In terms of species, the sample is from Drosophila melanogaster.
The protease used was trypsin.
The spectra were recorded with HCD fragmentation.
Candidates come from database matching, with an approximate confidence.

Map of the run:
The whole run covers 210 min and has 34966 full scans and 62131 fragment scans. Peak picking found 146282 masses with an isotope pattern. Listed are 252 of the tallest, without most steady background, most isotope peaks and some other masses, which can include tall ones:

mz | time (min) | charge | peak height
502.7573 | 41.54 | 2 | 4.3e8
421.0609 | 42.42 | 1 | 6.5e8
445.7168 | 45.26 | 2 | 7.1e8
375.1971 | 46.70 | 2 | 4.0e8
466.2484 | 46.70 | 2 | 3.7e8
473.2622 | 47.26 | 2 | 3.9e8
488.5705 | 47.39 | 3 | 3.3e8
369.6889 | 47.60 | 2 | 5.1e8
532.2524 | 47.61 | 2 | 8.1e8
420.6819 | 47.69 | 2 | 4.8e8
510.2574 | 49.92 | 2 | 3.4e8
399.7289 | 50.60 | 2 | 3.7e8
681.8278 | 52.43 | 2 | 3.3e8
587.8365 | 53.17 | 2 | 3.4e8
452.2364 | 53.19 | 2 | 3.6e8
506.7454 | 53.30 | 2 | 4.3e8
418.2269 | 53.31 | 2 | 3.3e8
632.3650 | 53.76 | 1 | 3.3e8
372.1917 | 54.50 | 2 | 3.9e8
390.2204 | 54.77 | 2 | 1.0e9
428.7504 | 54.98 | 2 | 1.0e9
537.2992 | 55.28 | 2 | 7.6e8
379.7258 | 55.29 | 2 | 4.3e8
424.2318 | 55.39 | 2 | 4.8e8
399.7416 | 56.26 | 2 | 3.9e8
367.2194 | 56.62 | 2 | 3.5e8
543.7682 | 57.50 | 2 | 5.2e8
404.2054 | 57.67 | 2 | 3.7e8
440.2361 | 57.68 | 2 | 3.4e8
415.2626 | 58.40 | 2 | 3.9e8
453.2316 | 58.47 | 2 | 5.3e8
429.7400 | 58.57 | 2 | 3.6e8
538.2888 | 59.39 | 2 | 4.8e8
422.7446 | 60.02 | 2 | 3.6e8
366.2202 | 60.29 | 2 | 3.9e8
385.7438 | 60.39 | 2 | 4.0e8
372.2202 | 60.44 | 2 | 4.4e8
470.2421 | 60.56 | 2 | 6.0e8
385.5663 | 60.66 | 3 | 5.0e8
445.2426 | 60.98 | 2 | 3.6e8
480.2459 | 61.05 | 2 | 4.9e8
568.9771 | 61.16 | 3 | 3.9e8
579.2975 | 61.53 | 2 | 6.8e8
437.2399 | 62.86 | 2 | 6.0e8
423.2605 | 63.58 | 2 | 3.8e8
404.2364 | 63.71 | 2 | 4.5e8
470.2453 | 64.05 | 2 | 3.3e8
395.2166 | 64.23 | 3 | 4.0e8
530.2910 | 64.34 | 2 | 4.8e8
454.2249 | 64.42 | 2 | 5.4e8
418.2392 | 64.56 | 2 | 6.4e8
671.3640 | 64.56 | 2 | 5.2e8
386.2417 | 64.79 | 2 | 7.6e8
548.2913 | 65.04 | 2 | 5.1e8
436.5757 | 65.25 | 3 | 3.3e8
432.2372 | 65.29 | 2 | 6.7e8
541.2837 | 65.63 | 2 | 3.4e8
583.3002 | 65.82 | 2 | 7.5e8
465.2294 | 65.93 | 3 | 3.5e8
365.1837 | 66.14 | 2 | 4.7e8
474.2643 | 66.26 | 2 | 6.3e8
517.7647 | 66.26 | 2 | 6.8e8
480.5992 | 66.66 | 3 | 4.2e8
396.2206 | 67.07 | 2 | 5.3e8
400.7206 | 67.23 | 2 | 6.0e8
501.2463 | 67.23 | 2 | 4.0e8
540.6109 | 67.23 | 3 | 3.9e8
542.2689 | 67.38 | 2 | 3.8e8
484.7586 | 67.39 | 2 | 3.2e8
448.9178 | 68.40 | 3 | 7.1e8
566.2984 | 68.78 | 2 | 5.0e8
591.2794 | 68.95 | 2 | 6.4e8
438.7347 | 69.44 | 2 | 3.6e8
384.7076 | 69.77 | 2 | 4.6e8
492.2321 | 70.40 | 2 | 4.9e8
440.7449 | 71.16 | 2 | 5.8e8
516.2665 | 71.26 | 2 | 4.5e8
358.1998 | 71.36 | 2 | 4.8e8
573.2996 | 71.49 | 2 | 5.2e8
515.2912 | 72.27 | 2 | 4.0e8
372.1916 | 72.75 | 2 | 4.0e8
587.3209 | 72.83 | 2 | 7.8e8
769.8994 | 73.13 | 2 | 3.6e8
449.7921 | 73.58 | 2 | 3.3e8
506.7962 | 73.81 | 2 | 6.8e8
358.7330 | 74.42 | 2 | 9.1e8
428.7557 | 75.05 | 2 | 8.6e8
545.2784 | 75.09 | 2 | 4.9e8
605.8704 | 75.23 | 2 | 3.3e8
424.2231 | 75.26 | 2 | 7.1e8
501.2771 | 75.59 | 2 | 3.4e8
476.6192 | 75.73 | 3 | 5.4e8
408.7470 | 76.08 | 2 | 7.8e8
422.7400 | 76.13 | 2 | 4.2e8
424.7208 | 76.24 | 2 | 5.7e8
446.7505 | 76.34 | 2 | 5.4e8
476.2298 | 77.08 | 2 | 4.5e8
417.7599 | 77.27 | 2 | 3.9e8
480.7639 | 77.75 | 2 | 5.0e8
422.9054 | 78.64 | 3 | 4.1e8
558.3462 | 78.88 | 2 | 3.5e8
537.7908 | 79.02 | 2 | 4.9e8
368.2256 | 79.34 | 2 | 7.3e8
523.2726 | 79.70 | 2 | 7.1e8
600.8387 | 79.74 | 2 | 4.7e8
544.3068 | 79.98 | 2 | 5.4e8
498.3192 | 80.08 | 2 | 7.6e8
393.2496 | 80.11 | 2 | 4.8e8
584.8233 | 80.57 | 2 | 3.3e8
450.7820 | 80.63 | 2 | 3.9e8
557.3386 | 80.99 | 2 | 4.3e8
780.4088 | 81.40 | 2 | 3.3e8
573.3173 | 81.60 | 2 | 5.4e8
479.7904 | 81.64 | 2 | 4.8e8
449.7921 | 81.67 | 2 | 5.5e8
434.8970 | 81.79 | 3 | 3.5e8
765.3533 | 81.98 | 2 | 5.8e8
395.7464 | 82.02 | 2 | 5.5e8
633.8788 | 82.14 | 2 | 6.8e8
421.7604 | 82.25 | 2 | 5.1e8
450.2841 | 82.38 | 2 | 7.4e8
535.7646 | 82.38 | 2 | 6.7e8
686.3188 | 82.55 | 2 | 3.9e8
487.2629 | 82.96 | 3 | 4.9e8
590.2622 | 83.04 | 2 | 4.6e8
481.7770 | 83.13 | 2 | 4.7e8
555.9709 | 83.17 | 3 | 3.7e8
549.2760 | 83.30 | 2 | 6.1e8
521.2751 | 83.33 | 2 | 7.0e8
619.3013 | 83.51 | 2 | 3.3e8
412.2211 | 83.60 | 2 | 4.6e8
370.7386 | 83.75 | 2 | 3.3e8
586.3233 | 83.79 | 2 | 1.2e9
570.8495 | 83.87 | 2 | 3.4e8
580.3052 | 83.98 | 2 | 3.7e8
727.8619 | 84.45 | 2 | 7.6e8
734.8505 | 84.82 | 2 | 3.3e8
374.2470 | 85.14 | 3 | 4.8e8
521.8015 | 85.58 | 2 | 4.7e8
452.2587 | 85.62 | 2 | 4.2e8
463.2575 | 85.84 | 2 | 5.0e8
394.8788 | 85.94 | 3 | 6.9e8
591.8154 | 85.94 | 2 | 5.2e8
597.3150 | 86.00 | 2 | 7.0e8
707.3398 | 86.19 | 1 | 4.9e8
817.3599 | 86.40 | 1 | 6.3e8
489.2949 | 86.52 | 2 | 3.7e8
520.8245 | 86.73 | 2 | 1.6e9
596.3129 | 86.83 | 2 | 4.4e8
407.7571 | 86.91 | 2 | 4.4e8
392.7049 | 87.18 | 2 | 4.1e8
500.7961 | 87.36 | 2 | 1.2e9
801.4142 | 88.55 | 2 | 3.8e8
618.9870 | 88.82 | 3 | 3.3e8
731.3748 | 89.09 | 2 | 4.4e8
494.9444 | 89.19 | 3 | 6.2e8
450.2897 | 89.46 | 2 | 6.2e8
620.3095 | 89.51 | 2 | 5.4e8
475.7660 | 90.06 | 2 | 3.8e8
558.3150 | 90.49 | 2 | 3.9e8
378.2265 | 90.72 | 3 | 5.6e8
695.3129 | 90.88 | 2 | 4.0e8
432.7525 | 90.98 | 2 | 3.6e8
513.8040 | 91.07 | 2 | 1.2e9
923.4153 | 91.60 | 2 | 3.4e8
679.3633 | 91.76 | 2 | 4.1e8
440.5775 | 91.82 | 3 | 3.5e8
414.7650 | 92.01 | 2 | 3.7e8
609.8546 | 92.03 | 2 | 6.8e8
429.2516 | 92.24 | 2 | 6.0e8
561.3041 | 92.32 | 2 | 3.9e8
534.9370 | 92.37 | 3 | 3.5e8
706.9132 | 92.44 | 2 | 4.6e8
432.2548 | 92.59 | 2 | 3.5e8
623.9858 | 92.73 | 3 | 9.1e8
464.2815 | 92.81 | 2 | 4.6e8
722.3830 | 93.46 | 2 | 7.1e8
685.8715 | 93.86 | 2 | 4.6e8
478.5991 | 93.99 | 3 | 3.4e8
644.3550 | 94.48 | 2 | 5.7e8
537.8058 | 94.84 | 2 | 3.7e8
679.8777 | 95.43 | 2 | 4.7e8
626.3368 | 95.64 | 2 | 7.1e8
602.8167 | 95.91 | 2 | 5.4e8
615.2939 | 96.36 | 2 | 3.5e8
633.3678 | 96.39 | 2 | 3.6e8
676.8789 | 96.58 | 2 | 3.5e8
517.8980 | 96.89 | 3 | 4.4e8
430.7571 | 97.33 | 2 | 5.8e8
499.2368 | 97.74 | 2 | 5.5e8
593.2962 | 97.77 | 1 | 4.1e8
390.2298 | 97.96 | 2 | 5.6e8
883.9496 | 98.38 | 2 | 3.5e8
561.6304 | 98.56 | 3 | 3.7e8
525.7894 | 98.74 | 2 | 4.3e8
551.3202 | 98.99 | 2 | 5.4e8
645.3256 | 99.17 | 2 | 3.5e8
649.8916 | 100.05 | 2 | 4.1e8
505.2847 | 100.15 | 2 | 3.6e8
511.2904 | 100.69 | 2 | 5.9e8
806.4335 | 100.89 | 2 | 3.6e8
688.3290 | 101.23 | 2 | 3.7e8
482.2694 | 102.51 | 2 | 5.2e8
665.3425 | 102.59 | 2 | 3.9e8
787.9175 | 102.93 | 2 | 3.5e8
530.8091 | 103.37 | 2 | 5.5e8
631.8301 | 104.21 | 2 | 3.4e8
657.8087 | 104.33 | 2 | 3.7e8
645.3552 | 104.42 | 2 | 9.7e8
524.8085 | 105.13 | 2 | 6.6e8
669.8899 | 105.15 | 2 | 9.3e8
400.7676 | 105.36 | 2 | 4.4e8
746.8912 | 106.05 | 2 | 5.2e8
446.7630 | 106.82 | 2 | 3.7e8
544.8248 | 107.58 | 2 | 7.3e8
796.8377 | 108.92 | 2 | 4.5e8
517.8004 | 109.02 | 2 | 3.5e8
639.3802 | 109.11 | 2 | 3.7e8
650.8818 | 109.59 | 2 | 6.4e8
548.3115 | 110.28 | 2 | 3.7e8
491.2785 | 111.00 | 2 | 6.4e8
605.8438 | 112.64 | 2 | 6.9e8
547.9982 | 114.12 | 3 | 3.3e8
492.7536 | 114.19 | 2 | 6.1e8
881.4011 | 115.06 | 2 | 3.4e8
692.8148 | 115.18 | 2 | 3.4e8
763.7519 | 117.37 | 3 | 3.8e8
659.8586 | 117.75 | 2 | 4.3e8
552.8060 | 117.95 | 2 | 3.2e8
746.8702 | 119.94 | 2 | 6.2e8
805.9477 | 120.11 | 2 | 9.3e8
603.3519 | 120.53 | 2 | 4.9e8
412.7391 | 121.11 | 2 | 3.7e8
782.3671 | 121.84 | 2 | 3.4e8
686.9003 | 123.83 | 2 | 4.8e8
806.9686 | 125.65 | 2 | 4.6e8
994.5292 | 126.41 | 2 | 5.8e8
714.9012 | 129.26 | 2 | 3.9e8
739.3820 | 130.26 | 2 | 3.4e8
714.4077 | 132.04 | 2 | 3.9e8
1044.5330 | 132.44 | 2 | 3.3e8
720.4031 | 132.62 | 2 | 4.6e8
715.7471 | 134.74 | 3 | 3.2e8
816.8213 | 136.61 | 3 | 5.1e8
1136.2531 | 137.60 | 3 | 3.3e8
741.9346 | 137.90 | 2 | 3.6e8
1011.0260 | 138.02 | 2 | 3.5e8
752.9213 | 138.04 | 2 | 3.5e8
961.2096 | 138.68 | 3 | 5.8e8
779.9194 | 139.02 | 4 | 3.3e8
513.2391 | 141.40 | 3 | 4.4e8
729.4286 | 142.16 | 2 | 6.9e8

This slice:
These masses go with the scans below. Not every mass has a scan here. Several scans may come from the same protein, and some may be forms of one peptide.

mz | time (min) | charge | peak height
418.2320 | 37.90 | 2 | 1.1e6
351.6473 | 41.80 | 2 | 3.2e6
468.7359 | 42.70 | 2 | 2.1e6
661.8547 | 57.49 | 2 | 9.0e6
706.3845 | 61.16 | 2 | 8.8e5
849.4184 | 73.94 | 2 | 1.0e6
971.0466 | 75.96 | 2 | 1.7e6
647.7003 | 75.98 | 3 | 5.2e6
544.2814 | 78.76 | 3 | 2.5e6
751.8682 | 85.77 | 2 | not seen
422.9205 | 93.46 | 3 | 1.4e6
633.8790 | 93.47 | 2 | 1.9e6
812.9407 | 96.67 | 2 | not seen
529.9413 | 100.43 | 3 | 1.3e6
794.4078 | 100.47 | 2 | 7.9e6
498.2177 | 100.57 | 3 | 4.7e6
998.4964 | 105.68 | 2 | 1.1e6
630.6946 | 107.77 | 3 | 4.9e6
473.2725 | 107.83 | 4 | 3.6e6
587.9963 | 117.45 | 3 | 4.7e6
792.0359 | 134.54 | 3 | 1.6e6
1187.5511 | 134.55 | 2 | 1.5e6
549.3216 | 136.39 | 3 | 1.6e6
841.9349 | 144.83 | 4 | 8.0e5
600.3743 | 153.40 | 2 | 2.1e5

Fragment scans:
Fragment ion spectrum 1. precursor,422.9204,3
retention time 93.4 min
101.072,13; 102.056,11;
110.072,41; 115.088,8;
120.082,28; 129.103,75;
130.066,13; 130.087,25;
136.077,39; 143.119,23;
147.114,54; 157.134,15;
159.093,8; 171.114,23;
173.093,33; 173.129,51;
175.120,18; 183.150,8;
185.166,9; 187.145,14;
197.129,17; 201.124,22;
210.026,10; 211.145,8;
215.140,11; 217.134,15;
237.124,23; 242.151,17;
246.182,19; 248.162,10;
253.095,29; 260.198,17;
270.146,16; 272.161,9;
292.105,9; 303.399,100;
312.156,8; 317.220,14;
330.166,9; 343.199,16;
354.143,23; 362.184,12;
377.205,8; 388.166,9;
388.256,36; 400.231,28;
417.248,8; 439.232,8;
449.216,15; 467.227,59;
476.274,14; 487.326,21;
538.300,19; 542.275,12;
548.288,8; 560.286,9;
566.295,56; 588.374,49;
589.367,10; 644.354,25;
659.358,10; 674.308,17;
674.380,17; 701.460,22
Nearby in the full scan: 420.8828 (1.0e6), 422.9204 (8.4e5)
Peak identities:
147.114: y1
246.182: y2
317.220: y3
388.256: y4
487.326: y5
588.374: y6
701.460: y7
253.095: b2
354.143: b3
467.227: b4
566.295: b5
129.103: y1-H2O
130.087: y1-NH3
449.216: b4-H2O
548.288: b5-H2O
439.232: a4
538.300: a5
417.248: p-NH3+++
242.151: VAA internal
272.161: TVA internal
312.156: DTL-H2O internal
330.166: DTL internal
343.199: TVAA internal
110.072: imm. H
Potential peptides:
#1 HDTLVLTVAAVK	0.99
Protein: Large ribosomal subunit protein uL4m (mRpL4, Q9V3D0)

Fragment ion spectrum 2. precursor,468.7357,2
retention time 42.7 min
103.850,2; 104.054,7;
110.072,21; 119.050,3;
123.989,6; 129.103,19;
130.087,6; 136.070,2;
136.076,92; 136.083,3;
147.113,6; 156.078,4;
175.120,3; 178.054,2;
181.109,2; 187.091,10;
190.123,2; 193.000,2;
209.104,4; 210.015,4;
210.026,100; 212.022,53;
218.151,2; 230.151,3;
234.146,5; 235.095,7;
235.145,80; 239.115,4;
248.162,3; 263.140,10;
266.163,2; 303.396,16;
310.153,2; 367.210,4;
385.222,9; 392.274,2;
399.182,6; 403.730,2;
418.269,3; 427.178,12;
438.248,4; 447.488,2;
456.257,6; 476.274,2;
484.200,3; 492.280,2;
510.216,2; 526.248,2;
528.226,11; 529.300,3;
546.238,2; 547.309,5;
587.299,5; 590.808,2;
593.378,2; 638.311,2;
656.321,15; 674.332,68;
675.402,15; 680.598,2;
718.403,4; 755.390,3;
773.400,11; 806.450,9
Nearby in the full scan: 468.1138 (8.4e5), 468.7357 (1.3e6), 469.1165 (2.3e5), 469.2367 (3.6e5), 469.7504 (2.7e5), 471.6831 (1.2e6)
Peak identities:
147.113: y1
248.162: y2
385.222: y3
456.257: y4
587.299: y5
674.332: y6
773.400: y7
263.140: b2
129.103: y1-H2O
130.087: y1-NH3
230.151: y2-H2O
367.210: y3-H2O
438.248: y4-H2O
656.321: y6-H2O
755.390: y7-H2O
235.145: a2
181.109: AH-CO internal
209.104: AH internal
239.115: HT internal
310.153: AHT internal
427.178: SMAH internal
104.054: imm. M
110.072: imm. H
136.076: imm. Y
Potential peptides:
#1 YVSMAHTK	0.99
Protein: Large ribosomal subunit protein uL4m (mRpL4, Q9V3D0)
Probably mixed in: MMKETVAK (2+), giving y2 218.151, y4 418.269, y5 547.309, y6 675.402, y7 806.450

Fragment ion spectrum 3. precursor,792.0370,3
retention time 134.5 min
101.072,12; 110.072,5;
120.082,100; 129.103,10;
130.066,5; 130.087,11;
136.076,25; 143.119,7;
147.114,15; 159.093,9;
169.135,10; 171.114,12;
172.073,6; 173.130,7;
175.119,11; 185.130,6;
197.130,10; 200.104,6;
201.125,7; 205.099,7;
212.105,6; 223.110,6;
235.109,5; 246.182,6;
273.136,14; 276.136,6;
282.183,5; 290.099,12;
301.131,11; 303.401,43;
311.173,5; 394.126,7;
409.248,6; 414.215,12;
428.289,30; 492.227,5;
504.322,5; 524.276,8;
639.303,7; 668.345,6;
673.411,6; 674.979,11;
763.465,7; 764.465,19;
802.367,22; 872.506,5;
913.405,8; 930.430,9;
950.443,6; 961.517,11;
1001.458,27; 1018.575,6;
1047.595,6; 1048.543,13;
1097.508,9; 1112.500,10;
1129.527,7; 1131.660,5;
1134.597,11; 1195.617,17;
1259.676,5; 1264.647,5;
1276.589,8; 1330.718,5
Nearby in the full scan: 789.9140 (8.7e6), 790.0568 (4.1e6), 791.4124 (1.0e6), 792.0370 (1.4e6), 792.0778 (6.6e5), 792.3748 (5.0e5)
Peak identities:
147.114: y1
246.182: y2
409.248: y3
524.276: y4
639.303: y5
802.367: y6
930.430: y7
1001.458: y8
1129.527: y9
1276.589: y10
950.443: b10
1097.508: b11
129.103: y1-H2O
130.087: y1-NH3
913.405: y7-NH3
492.227: y8-H2O++
1112.500: y9-NH3
223.110: a2
143.119: VA-CO internal
169.135: PV-CO internal
171.114: VA internal
172.073: GN internal
197.130: PV internal
200.104: QA internal
205.099: FG internal
212.105: GGP internal
235.109: SF internal
276.136: FQ internal
311.173: GGPV internal
394.126: YDD internal
101.072: imm. Q
120.082: imm. F
136.076: imm. Y
Potential peptides:
#1 YSFGGPVAGNFFQAQYDDYVK as its M+1 isotope	0.99
Protein: LP12095p (Pebp1, Q9VD01)

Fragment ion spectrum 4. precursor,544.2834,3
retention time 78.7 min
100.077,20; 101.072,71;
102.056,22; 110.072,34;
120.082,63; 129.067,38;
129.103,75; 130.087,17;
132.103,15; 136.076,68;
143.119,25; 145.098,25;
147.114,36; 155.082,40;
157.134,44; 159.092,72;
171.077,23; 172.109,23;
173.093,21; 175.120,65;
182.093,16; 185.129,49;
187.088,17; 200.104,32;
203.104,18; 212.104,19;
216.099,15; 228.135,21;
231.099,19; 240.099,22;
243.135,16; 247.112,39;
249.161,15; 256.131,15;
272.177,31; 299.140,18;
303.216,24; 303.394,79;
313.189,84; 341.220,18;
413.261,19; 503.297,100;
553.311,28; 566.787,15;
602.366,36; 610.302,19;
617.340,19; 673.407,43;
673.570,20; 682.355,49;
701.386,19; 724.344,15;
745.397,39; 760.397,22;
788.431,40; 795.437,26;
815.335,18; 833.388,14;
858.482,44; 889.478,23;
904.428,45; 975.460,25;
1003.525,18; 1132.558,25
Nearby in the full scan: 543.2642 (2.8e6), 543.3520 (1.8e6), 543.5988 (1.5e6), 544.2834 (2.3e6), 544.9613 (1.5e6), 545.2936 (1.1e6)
Peak identities:
147.114: y1
303.216: y2
503.297: y4
602.366: y5
673.407: y6
788.431: y7
889.478: y8
1003.525: y9
1132.558: y10
566.787: y10++
200.104: b2
129.103: y1-H2O
130.087: y1-NH3
182.093: b2-H2O
610.302: b5-H2O
724.344: b6-H2O
101.072: a1
172.109: a2
102.056: imm. E
159.092: imm. W
Potential peptides:
#1 QAWIENTDAVAERK	0.90
Protein: Large ribosomal subunit protein uL4m (mRpL4, Q9V3D0)

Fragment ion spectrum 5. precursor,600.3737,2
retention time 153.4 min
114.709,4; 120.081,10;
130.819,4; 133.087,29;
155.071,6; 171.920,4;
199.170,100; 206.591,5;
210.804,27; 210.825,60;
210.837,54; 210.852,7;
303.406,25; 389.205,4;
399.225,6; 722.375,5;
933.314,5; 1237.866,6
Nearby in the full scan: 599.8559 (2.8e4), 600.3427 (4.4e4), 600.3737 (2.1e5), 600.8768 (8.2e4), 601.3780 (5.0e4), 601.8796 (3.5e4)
Peak identities: none made
Potential peptides: none found

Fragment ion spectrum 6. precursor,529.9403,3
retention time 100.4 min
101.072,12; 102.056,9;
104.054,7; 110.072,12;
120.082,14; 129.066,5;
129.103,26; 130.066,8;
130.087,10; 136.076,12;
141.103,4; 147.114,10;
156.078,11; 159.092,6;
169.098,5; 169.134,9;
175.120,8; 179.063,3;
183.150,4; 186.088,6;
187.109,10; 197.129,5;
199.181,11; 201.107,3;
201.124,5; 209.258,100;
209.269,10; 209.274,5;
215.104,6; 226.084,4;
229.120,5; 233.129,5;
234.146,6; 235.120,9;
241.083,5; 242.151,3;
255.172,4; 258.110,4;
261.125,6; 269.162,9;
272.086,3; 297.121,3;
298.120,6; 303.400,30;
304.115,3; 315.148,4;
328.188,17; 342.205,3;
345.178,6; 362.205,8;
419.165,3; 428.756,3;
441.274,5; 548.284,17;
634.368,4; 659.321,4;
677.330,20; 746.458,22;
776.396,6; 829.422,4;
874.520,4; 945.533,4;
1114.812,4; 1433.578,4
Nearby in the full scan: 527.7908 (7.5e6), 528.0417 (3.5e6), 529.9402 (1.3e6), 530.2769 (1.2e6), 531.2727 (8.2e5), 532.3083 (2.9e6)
Peak identities:
147.114: y1
234.146: y2
362.205: y3
548.284: y4
677.330: y5
776.396: y6
215.104: b2
328.188: b3
441.274: b4
129.103: y1-H2O
130.087: y1-NH3
345.178: y3-NH3
659.321: y5-H2O
187.109: a2
342.205: DII internal
101.072: imm. Q
102.056: imm. E
159.092: imm. W
Potential peptides:
#1 VDIIQENVEWQSK	0.99
Protein: Large ribosomal subunit protein uL4m (mRpL4, Q9V3D0)

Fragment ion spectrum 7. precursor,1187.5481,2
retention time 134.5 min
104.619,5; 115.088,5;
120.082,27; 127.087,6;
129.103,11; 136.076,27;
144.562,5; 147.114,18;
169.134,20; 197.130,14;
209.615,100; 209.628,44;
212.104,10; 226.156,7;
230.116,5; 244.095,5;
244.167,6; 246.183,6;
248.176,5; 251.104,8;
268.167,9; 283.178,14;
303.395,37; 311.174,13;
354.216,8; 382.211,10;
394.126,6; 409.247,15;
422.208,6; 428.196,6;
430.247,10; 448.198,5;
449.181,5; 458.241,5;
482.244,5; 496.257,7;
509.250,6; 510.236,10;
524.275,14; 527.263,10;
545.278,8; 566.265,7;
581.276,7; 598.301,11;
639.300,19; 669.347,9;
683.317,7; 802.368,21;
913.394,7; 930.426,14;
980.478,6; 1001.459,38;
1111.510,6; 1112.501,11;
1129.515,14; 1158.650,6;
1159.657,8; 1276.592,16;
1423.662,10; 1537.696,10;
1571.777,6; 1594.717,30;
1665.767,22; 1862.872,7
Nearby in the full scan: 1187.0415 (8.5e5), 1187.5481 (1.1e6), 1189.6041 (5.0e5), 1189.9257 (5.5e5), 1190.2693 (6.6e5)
Peak identities:
147.114: y1
246.183: y2
409.247: y3
524.275: y4
639.300: y5
802.368: y6
930.426: y7
1001.459: y8
1129.515: y9
1276.592: y10
1423.662: y11
1537.696: y12
1594.717: y13
1665.767: y14
251.104: b2
129.103: y1-H2O
913.394: y7-NH3
1111.510: y9-H2O
1112.501: y9-NH3
212.104: GGP internal
268.167: PVA internal
311.174: GGPV internal
394.126: YDD internal
120.082: imm. F
136.076: imm. Y
Potential peptides:
#1 YSFGGPVAGNFFQAQYDDYVK as its M+1 isotope	0.99
Protein: LP12095p (Pebp1, Q9VD01)

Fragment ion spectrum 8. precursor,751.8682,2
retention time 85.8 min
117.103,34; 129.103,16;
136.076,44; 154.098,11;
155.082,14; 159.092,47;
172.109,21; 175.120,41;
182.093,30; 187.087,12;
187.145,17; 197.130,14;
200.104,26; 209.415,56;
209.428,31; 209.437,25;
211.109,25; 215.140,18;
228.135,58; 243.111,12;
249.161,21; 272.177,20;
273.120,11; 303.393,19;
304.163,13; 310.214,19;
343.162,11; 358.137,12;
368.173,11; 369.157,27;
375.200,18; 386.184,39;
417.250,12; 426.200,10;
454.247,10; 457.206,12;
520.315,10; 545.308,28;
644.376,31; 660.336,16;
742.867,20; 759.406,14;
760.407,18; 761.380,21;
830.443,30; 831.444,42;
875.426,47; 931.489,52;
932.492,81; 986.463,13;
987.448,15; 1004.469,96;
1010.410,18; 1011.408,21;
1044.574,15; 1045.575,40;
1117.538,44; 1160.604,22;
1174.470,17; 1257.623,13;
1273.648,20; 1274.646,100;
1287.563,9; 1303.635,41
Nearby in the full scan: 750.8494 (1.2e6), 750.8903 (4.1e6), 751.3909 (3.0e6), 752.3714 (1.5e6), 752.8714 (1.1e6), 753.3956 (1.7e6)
Compared with scan 4, the neutral mass is about 128.11 Da lighter. The peaks in common include that scan's b2. Shifted by that mass: scan 4's y4 to 375.200 (y3 here), y6 to 545.308 (y5 here), y7 to 660.336 (y6 here), y8 to 761.380 (y7 here), y9 to 875.426 (y8 here).
Peak identities:
175.120: y1
304.163: y2
375.200: y3
545.308: y5
660.336: y6
761.380: y7
875.426: y8
1004.469: y9
1303.635: y11
200.104: b2
386.184: b3
986.463: y9-H2O
987.448: y9-NH3
182.093: b2-H2O
368.173: b3-H2O
369.157: b3-NH3
172.109: a2
742.867: p-H2O++
159.092: imm. W
Potential peptides:
#1 QAWIENTDAVAER	0.99
Protein: Large ribosomal subunit protein uL4m (mRpL4, Q9V3D0)

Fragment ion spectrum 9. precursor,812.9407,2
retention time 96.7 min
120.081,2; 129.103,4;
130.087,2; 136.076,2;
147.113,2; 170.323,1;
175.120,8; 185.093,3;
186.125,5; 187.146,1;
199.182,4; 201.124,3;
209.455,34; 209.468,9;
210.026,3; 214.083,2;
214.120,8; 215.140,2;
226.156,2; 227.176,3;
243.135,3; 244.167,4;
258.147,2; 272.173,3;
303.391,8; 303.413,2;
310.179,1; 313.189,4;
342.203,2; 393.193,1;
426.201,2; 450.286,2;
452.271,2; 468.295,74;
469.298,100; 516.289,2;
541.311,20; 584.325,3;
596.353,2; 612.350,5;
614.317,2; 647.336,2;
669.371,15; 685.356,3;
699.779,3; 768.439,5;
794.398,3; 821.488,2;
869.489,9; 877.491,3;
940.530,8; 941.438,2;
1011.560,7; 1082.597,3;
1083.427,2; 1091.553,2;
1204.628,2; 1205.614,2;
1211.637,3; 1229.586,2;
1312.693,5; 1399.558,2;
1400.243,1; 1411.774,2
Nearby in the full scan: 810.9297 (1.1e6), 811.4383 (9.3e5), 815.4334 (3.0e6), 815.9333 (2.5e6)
Peak identities:
175.120: y1
541.311: y5
612.350: y6
669.371: y7
768.439: y8
869.489: y9
940.530: y10
1011.560: y11
1082.597: y12
1211.637: y13
1312.693: y14
1411.774: y15
214.120: b2
313.189: b3
614.317: b6
685.356: b7
186.125: a2
258.147: TVG internal
Potential peptides:
#1 NVVTEAAATVGAPPATR	0.99
Protein: Large ribosomal subunit protein uL4m (mRpL4, Q9V3D0)

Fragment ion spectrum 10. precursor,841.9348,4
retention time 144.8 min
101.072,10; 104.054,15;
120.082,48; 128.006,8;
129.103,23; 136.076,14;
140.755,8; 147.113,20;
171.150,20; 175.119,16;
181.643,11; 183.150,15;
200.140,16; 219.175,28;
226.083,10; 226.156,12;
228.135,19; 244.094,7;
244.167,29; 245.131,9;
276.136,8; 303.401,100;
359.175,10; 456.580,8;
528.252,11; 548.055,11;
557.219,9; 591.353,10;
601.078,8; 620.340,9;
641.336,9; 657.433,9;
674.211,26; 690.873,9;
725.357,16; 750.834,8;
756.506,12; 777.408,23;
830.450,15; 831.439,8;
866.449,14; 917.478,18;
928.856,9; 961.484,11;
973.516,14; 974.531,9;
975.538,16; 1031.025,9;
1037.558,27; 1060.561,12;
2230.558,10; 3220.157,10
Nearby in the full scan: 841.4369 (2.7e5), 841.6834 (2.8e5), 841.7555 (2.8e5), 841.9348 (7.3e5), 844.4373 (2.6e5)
Peak identities: none made
Potential peptides: no peptide assigned

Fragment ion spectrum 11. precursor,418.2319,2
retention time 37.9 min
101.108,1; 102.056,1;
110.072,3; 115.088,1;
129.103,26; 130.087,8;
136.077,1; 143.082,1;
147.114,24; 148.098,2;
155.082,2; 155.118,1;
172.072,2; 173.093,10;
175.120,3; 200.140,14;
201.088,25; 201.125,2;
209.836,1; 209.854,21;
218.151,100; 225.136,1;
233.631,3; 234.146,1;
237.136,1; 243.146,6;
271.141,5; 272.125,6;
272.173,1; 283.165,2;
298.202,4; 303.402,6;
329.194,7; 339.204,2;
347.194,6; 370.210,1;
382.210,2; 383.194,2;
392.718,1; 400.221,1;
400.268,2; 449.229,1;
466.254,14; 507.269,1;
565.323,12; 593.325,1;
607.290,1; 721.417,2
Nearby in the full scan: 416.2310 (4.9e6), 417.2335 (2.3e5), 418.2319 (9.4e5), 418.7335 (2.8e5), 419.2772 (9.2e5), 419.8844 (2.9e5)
Peak identities:
175.120: y1
272.173: y2
329.194: y3
466.254: y4
233.631: y4++
565.323: y5
283.165: y5++
721.417: y7
172.072: b3
271.141: b4
370.210: b5
507.269: b6
449.229: y4-NH3
243.146: a4
110.072: imm. H
Potential peptides:
#1 GGGVVHGPR	0.99
Protein: Large ribosomal subunit protein uL4m (mRpL4, Q9V3D0)

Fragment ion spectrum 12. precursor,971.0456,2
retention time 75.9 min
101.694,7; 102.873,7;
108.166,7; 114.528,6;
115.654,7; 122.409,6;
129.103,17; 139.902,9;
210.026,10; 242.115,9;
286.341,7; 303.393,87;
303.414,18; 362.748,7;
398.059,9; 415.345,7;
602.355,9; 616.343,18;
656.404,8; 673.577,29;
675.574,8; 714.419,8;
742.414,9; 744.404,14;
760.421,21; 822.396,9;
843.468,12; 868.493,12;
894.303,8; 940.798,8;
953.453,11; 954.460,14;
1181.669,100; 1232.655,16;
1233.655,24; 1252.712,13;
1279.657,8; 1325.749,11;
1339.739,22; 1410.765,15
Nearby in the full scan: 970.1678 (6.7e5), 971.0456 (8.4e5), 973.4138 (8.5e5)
Peak identities:
616.343: y6
744.404: y7
843.468: y8
1181.669: y11
1252.712: y12
1339.739: y13
1410.765: y14
602.355: b6
760.421: b8
1325.749: b13
742.414: b8-H2O
Potential peptides:
#1 KVTTTASAPQLVQPVASSR	0.90
Protein: Fondue, isoform B (fon, Q9VIX7)

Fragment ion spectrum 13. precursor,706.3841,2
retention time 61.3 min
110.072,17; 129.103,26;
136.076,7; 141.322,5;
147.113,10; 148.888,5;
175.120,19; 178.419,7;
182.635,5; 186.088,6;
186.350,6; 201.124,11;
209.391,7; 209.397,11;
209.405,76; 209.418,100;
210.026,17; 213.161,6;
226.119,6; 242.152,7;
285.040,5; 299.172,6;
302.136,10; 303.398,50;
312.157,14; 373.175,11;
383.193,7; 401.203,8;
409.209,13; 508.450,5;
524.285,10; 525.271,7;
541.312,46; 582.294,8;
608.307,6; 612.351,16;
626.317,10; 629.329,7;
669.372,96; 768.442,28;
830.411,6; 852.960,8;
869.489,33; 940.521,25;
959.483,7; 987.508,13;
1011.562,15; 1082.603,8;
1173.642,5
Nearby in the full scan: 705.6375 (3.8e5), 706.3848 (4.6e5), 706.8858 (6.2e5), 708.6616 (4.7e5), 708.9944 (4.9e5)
Compared with scan 9, this peptide measures about 213.11 Da lighter. Shared peaks include scan 9's y5, y6, y7, y8, y9, y10, y11 and y12. Moved by the same mass: scan 9's b6 to 401.203 (b4 here).
Peak identities:
175.120: y1
541.312: y5
612.351: y6
669.372: y7
768.442: y8
869.489: y9
940.521: y10
1011.562: y11
1082.603: y12
201.124: b2
401.203: b4
524.285: y5-NH3
312.157: b3-H2O
383.193: b4-H2O
525.271: b6-H2O
626.317: b7-H2O
226.119: GAP internal
302.136: TEA internal
373.175: TEAA internal
Potential peptides:
#1 VTEAAATVGAPPATR	0.99
Protein: Large ribosomal subunit protein uL4m (mRpL4, Q9V3D0)

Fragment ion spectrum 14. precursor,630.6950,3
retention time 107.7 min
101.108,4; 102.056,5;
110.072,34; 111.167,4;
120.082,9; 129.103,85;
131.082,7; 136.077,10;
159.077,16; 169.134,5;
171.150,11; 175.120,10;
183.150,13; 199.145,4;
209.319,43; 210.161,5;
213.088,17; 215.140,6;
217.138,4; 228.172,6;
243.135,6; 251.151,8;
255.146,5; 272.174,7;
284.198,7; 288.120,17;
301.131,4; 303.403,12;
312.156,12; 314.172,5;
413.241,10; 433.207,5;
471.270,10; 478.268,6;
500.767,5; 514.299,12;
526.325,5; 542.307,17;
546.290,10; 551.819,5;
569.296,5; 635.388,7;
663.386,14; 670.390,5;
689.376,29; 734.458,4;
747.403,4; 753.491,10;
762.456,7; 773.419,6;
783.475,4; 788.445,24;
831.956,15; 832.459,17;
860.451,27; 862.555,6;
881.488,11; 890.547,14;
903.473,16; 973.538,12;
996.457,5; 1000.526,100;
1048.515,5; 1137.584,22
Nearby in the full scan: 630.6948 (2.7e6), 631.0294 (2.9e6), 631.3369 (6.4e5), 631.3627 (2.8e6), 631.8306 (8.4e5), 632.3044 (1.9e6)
Peak identities:
175.120: y1
272.174: y2
471.270: y4
542.307: y5
689.376: y6
788.445: y7
903.473: y8
1000.526: y9
500.767: y9++
1137.584: y10
569.296: y10++
831.956: y15++
881.488: y16++
228.172: b2
753.491: b7
890.547: b8
551.819: b10++
255.146: y2-NH3
210.161: b2-H2O
101.108: a1
862.555: a8
213.088: PD internal
215.140: IE-CO internal
243.135: IE internal
251.151: LH internal
284.198: GLI internal
312.156: PDV internal
413.241: GLIE internal
433.207: DVFA internal
102.056: imm. E
110.072: imm. H
120.082: imm. F
832.459: y15++ 13C
Potential peptides:
#1 KVGLIELHPDVFAAQPR	0.99
Protein: Large ribosomal subunit protein uL4m (mRpL4, Q9V3D0)

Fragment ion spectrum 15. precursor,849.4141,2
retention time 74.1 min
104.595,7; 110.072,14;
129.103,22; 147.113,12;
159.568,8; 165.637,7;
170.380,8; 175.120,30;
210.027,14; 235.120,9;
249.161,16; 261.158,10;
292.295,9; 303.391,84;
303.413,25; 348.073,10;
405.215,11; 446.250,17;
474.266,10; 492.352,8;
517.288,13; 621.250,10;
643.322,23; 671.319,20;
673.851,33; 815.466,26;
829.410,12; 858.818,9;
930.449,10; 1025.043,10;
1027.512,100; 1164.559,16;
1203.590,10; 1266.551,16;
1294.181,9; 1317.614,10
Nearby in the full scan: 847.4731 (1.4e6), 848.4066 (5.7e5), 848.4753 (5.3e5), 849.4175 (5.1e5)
Peak identities:
175.120: y1
474.266: y4
829.410: y7
930.449: y8
1027.512: y9
1164.559: y10
405.215: b3
671.319: b5
249.161: a2
643.322: a5
110.072: imm. H
Potential peptides:
#1 YIQEHPTPEELADR	0.99
Protein: IP21189p (Cpr65Ea-RA, C4XVJ9)

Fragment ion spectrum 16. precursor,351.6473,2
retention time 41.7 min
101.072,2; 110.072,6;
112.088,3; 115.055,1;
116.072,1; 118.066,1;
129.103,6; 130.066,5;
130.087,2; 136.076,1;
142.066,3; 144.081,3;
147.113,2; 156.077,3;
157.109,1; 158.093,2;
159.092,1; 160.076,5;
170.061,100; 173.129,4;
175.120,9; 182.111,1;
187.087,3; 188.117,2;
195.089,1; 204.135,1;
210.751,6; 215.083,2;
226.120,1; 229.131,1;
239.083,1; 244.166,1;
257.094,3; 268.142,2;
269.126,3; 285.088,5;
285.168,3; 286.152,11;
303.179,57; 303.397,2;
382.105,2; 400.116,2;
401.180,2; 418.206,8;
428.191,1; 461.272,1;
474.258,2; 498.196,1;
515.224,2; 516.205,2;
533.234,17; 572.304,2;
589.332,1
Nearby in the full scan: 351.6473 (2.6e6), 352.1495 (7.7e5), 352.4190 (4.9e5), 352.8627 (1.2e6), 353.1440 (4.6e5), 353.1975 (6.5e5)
Peak identities: none made
Potential peptides: not identified

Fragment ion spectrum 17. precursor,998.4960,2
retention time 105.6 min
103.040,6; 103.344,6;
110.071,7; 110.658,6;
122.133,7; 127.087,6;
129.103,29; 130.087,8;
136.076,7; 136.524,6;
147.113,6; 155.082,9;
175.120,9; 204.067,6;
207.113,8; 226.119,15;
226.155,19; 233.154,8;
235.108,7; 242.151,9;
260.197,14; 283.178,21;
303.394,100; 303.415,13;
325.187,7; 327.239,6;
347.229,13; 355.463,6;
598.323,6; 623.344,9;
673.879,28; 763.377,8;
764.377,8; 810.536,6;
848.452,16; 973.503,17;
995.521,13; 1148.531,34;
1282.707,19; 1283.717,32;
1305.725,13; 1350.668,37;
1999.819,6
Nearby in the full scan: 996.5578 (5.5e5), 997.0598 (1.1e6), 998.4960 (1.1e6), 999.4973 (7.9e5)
Peak identities:
147.113: y1
260.197: y2
347.229: y3
623.344: y5
848.452: y7
995.521: y8
1350.668: y11
235.108: b2
1148.531: b10
129.103: y1-H2O
130.087: y1-NH3
207.113: a2
283.178: GPK internal
136.076: imm. Y
Potential peptides:
#1 YAEGPKPEEFPQFESLK	0.99
Protein: Phosphoglycerate mutase (Pglym78, A5XD83)

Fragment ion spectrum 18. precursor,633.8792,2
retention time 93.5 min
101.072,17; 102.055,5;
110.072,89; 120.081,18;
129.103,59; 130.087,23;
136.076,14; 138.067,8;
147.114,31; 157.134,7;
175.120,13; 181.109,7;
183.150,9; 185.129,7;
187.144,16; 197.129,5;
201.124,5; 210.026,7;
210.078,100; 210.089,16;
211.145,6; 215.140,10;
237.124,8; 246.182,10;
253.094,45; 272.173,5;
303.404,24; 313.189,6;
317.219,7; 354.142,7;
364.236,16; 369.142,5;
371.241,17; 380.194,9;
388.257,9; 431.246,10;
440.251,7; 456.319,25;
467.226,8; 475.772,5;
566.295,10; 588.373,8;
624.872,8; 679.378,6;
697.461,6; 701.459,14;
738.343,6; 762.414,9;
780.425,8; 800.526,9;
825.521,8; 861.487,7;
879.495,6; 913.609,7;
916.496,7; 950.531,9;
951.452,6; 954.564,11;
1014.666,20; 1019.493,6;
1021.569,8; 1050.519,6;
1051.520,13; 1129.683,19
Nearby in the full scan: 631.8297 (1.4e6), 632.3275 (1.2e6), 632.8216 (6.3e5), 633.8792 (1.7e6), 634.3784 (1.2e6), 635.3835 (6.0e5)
Same neutral mass as scan 1, at another charge and at about the same time. Recurring here: scan 1's b4, b5, y1, y2, y3, y4, y6 and y7.
Peak identities:
147.114: y1
246.182: y2
317.219: y3
388.257: y4
588.373: y6
701.459: y7
800.526: y8
913.609: y9
1014.666: y10
1129.683: y11
253.094: b2
354.142: b3
467.226: b4
566.295: b5
679.378: b6
780.425: b7
879.495: b8
440.251: b8++
950.531: b9
475.772: b9++
1021.569: b10
129.103: y1-H2O
130.087: y1-NH3
762.414: b7-H2O
861.487: b8-H2O
431.246: b8-H2O++
624.872: p-H2O++
187.144: TL-CO internal
197.129: TL-H2O internal
201.124: TV internal
215.140: TL internal
110.072: imm. H
Potential peptides:
#1 HDTLVLTVAAVK	0.99
Protein: Large ribosomal subunit protein uL4m (mRpL4, Q9V3D0)

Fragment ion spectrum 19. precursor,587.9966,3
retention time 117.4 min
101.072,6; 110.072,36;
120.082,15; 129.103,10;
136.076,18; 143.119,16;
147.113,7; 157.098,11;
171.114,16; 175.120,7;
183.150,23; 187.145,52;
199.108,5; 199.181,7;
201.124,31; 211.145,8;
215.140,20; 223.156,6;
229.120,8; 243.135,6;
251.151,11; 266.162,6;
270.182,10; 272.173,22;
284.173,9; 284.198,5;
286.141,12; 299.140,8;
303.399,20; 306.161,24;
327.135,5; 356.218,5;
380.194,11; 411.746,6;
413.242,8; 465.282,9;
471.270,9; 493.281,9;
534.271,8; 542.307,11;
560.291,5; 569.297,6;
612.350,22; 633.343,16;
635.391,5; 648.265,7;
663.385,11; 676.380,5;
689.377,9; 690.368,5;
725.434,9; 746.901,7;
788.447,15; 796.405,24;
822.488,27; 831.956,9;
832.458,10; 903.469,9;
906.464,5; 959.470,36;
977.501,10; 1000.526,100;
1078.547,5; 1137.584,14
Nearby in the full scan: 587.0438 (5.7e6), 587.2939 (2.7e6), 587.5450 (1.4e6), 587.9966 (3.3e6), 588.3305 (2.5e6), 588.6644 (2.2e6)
Relative to scan 14, the neutral mass is about 128.10 Da lighter. Recurring here: scan 14's y5, y6, y7, y8, y9, y10, y10++ and y15++.
Peak identities:
175.120: y1
272.173: y2
471.270: y4
542.307: y5
689.377: y6
788.447: y7
903.469: y8
1000.526: y9
1137.584: y10
569.297: y10++
746.901: y13++
831.956: y15++
157.098: b2
270.182: b3
560.291: y10-H2O++
129.103: a2
284.198: GLI internal
356.218: LIE internal
380.194: ELH internal
413.242: GLIE internal
493.281: IELH internal
101.072: imm. Q
110.072: imm. H
120.082: imm. F
832.458: y15++ 13C
Potential peptides:
#1 VGLIELHPDVFAAQPR	0.99
Protein: Large ribosomal subunit protein uL4m (mRpL4, Q9V3D0)

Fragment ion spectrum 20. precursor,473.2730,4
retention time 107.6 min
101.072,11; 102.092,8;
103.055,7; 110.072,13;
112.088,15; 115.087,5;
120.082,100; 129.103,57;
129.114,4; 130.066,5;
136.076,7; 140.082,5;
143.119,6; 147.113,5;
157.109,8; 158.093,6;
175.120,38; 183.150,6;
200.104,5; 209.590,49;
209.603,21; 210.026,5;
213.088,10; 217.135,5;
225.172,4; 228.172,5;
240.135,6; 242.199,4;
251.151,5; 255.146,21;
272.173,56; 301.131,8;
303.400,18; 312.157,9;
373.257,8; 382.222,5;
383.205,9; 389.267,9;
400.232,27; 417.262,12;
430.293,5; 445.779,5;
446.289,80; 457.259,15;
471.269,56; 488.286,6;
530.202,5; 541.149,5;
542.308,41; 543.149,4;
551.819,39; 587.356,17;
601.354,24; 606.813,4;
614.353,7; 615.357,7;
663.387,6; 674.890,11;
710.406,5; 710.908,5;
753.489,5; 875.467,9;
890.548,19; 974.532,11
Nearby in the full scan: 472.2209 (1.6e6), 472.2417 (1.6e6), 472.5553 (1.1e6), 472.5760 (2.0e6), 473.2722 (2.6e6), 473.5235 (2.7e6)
Same neutral mass as scan 14, at another charge and at about the same time. The peaks in common include scan 14's b2, b7, b8, b10++, y1, y2, y4 and y5.
Peak identities:
175.120: y1
272.173: y2
400.232: y3
471.269: y4
542.308: y5
228.172: b2
753.489: b7
890.548: b8
445.779: b8++
551.819: b10++
601.354: b11++
674.890: b12++
710.406: b13++
157.109: y1-H2O
158.093: y1-NH3
255.146: y2-NH3
382.222: y3-H2O
383.205: y3-NH3
200.104: AQ internal
213.088: PD internal
251.151: LH internal
312.157: PDV internal
101.072: imm. Q
110.072: imm. H
112.088: imm. R-NH3
120.082: imm. F
129.114: imm. R
710.908: b13++ 13C
Potential peptides:
#1 KVGLIELHPDVFAAQPR	0.99
Protein: Large ribosomal subunit protein uL4m (mRpL4, Q9V3D0)

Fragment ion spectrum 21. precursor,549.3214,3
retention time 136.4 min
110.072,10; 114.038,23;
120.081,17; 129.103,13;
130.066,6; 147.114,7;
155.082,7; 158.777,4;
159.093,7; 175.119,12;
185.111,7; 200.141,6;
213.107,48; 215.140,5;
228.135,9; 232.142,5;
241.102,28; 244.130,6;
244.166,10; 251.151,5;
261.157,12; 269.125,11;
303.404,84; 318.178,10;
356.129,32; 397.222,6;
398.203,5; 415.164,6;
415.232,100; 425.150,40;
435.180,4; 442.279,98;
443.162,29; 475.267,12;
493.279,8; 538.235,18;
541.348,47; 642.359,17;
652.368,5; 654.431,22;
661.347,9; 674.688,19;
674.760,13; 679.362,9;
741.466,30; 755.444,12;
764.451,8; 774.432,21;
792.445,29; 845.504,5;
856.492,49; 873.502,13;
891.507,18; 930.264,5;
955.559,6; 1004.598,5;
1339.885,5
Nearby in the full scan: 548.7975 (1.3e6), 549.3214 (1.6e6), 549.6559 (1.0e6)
Peak identities:
147.114: y1
261.157: y2
318.178: y3
415.232: y4
642.359: y6
755.444: y7
493.279: b4
679.362: b5
792.445: b6
891.507: b7
1004.598: b8
129.103: y1-H2O
244.130: y2-NH3
397.222: y4-H2O
398.203: y4-NH3
475.267: b4-H2O
661.347: b5-H2O
774.432: b6-H2O
873.502: b7-H2O
215.140: a2
764.451: a6
269.125: PGN internal
110.072: imm. H
159.093: imm. W
Potential peptides:
#1 ELLHWLVINIPGNK	0.99
Protein: LP12095p (Pebp1, Q9VD01)

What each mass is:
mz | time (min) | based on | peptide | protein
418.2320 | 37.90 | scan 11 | GGGVVHGPR | mRpL4
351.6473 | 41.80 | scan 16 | unknown | -
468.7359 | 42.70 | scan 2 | YVSMAHTK | mRpL4
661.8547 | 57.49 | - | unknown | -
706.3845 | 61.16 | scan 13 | VTEAAATVGAPPATR | mRpL4
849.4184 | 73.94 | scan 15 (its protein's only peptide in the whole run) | YIQEHPTPEELADR | Cpr65Ea-RA (rests on one peptide)
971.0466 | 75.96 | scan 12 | KVTTTASAPQLVQPVASSR | fon
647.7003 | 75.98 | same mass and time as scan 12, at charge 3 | KVTTTASAPQLVQPVASSR | fon
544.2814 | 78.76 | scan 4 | QAWIENTDAVAERK | mRpL4
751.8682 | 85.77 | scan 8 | QAWIENTDAVAER | mRpL4
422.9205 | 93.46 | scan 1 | HDTLVLTVAAVK | mRpL4
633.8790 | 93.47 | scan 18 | HDTLVLTVAAVK | mRpL4
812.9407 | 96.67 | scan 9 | NVVTEAAATVGAPPATR | mRpL4
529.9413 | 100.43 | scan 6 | VDIIQENVEWQSK | mRpL4
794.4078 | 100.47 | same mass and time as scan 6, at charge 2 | VDIIQENVEWQSK | mRpL4
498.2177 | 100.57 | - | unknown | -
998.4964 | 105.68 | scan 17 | YAEGPKPEEFPQFESLK | Pglym78
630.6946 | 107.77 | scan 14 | KVGLIELHPDVFAAQPR | mRpL4
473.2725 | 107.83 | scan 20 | KVGLIELHPDVFAAQPR | mRpL4
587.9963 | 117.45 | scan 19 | VGLIELHPDVFAAQPR | mRpL4
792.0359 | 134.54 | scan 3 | YSFGGPVAGNFFQAQYDDYVK as its M+1 isotope | Pebp1
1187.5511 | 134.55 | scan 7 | YSFGGPVAGNFFQAQYDDYVK as its M+1 isotope | Pebp1
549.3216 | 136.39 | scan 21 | ELLHWLVINIPGNK | Pebp1
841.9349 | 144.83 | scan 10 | unknown | -
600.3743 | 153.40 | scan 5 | unknown | -

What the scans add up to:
- Scans 1, 2, 4, 6, 8, 9, 11, 13, 14, 18, 19 and 20: 10 peptides of Large ribosomal subunit protein uL4m (mRpL4, Q9V3D0). These scans cover residues 28-44, 66-108, 111-118, 151-159 and 258-269 of its 296 residues.
- Scans 3, 7 and 21: 2 peptides of LP12095p (Pebp1, Q9VD01). These scans cover residues 75-88 and 149-169 of its 176 residues.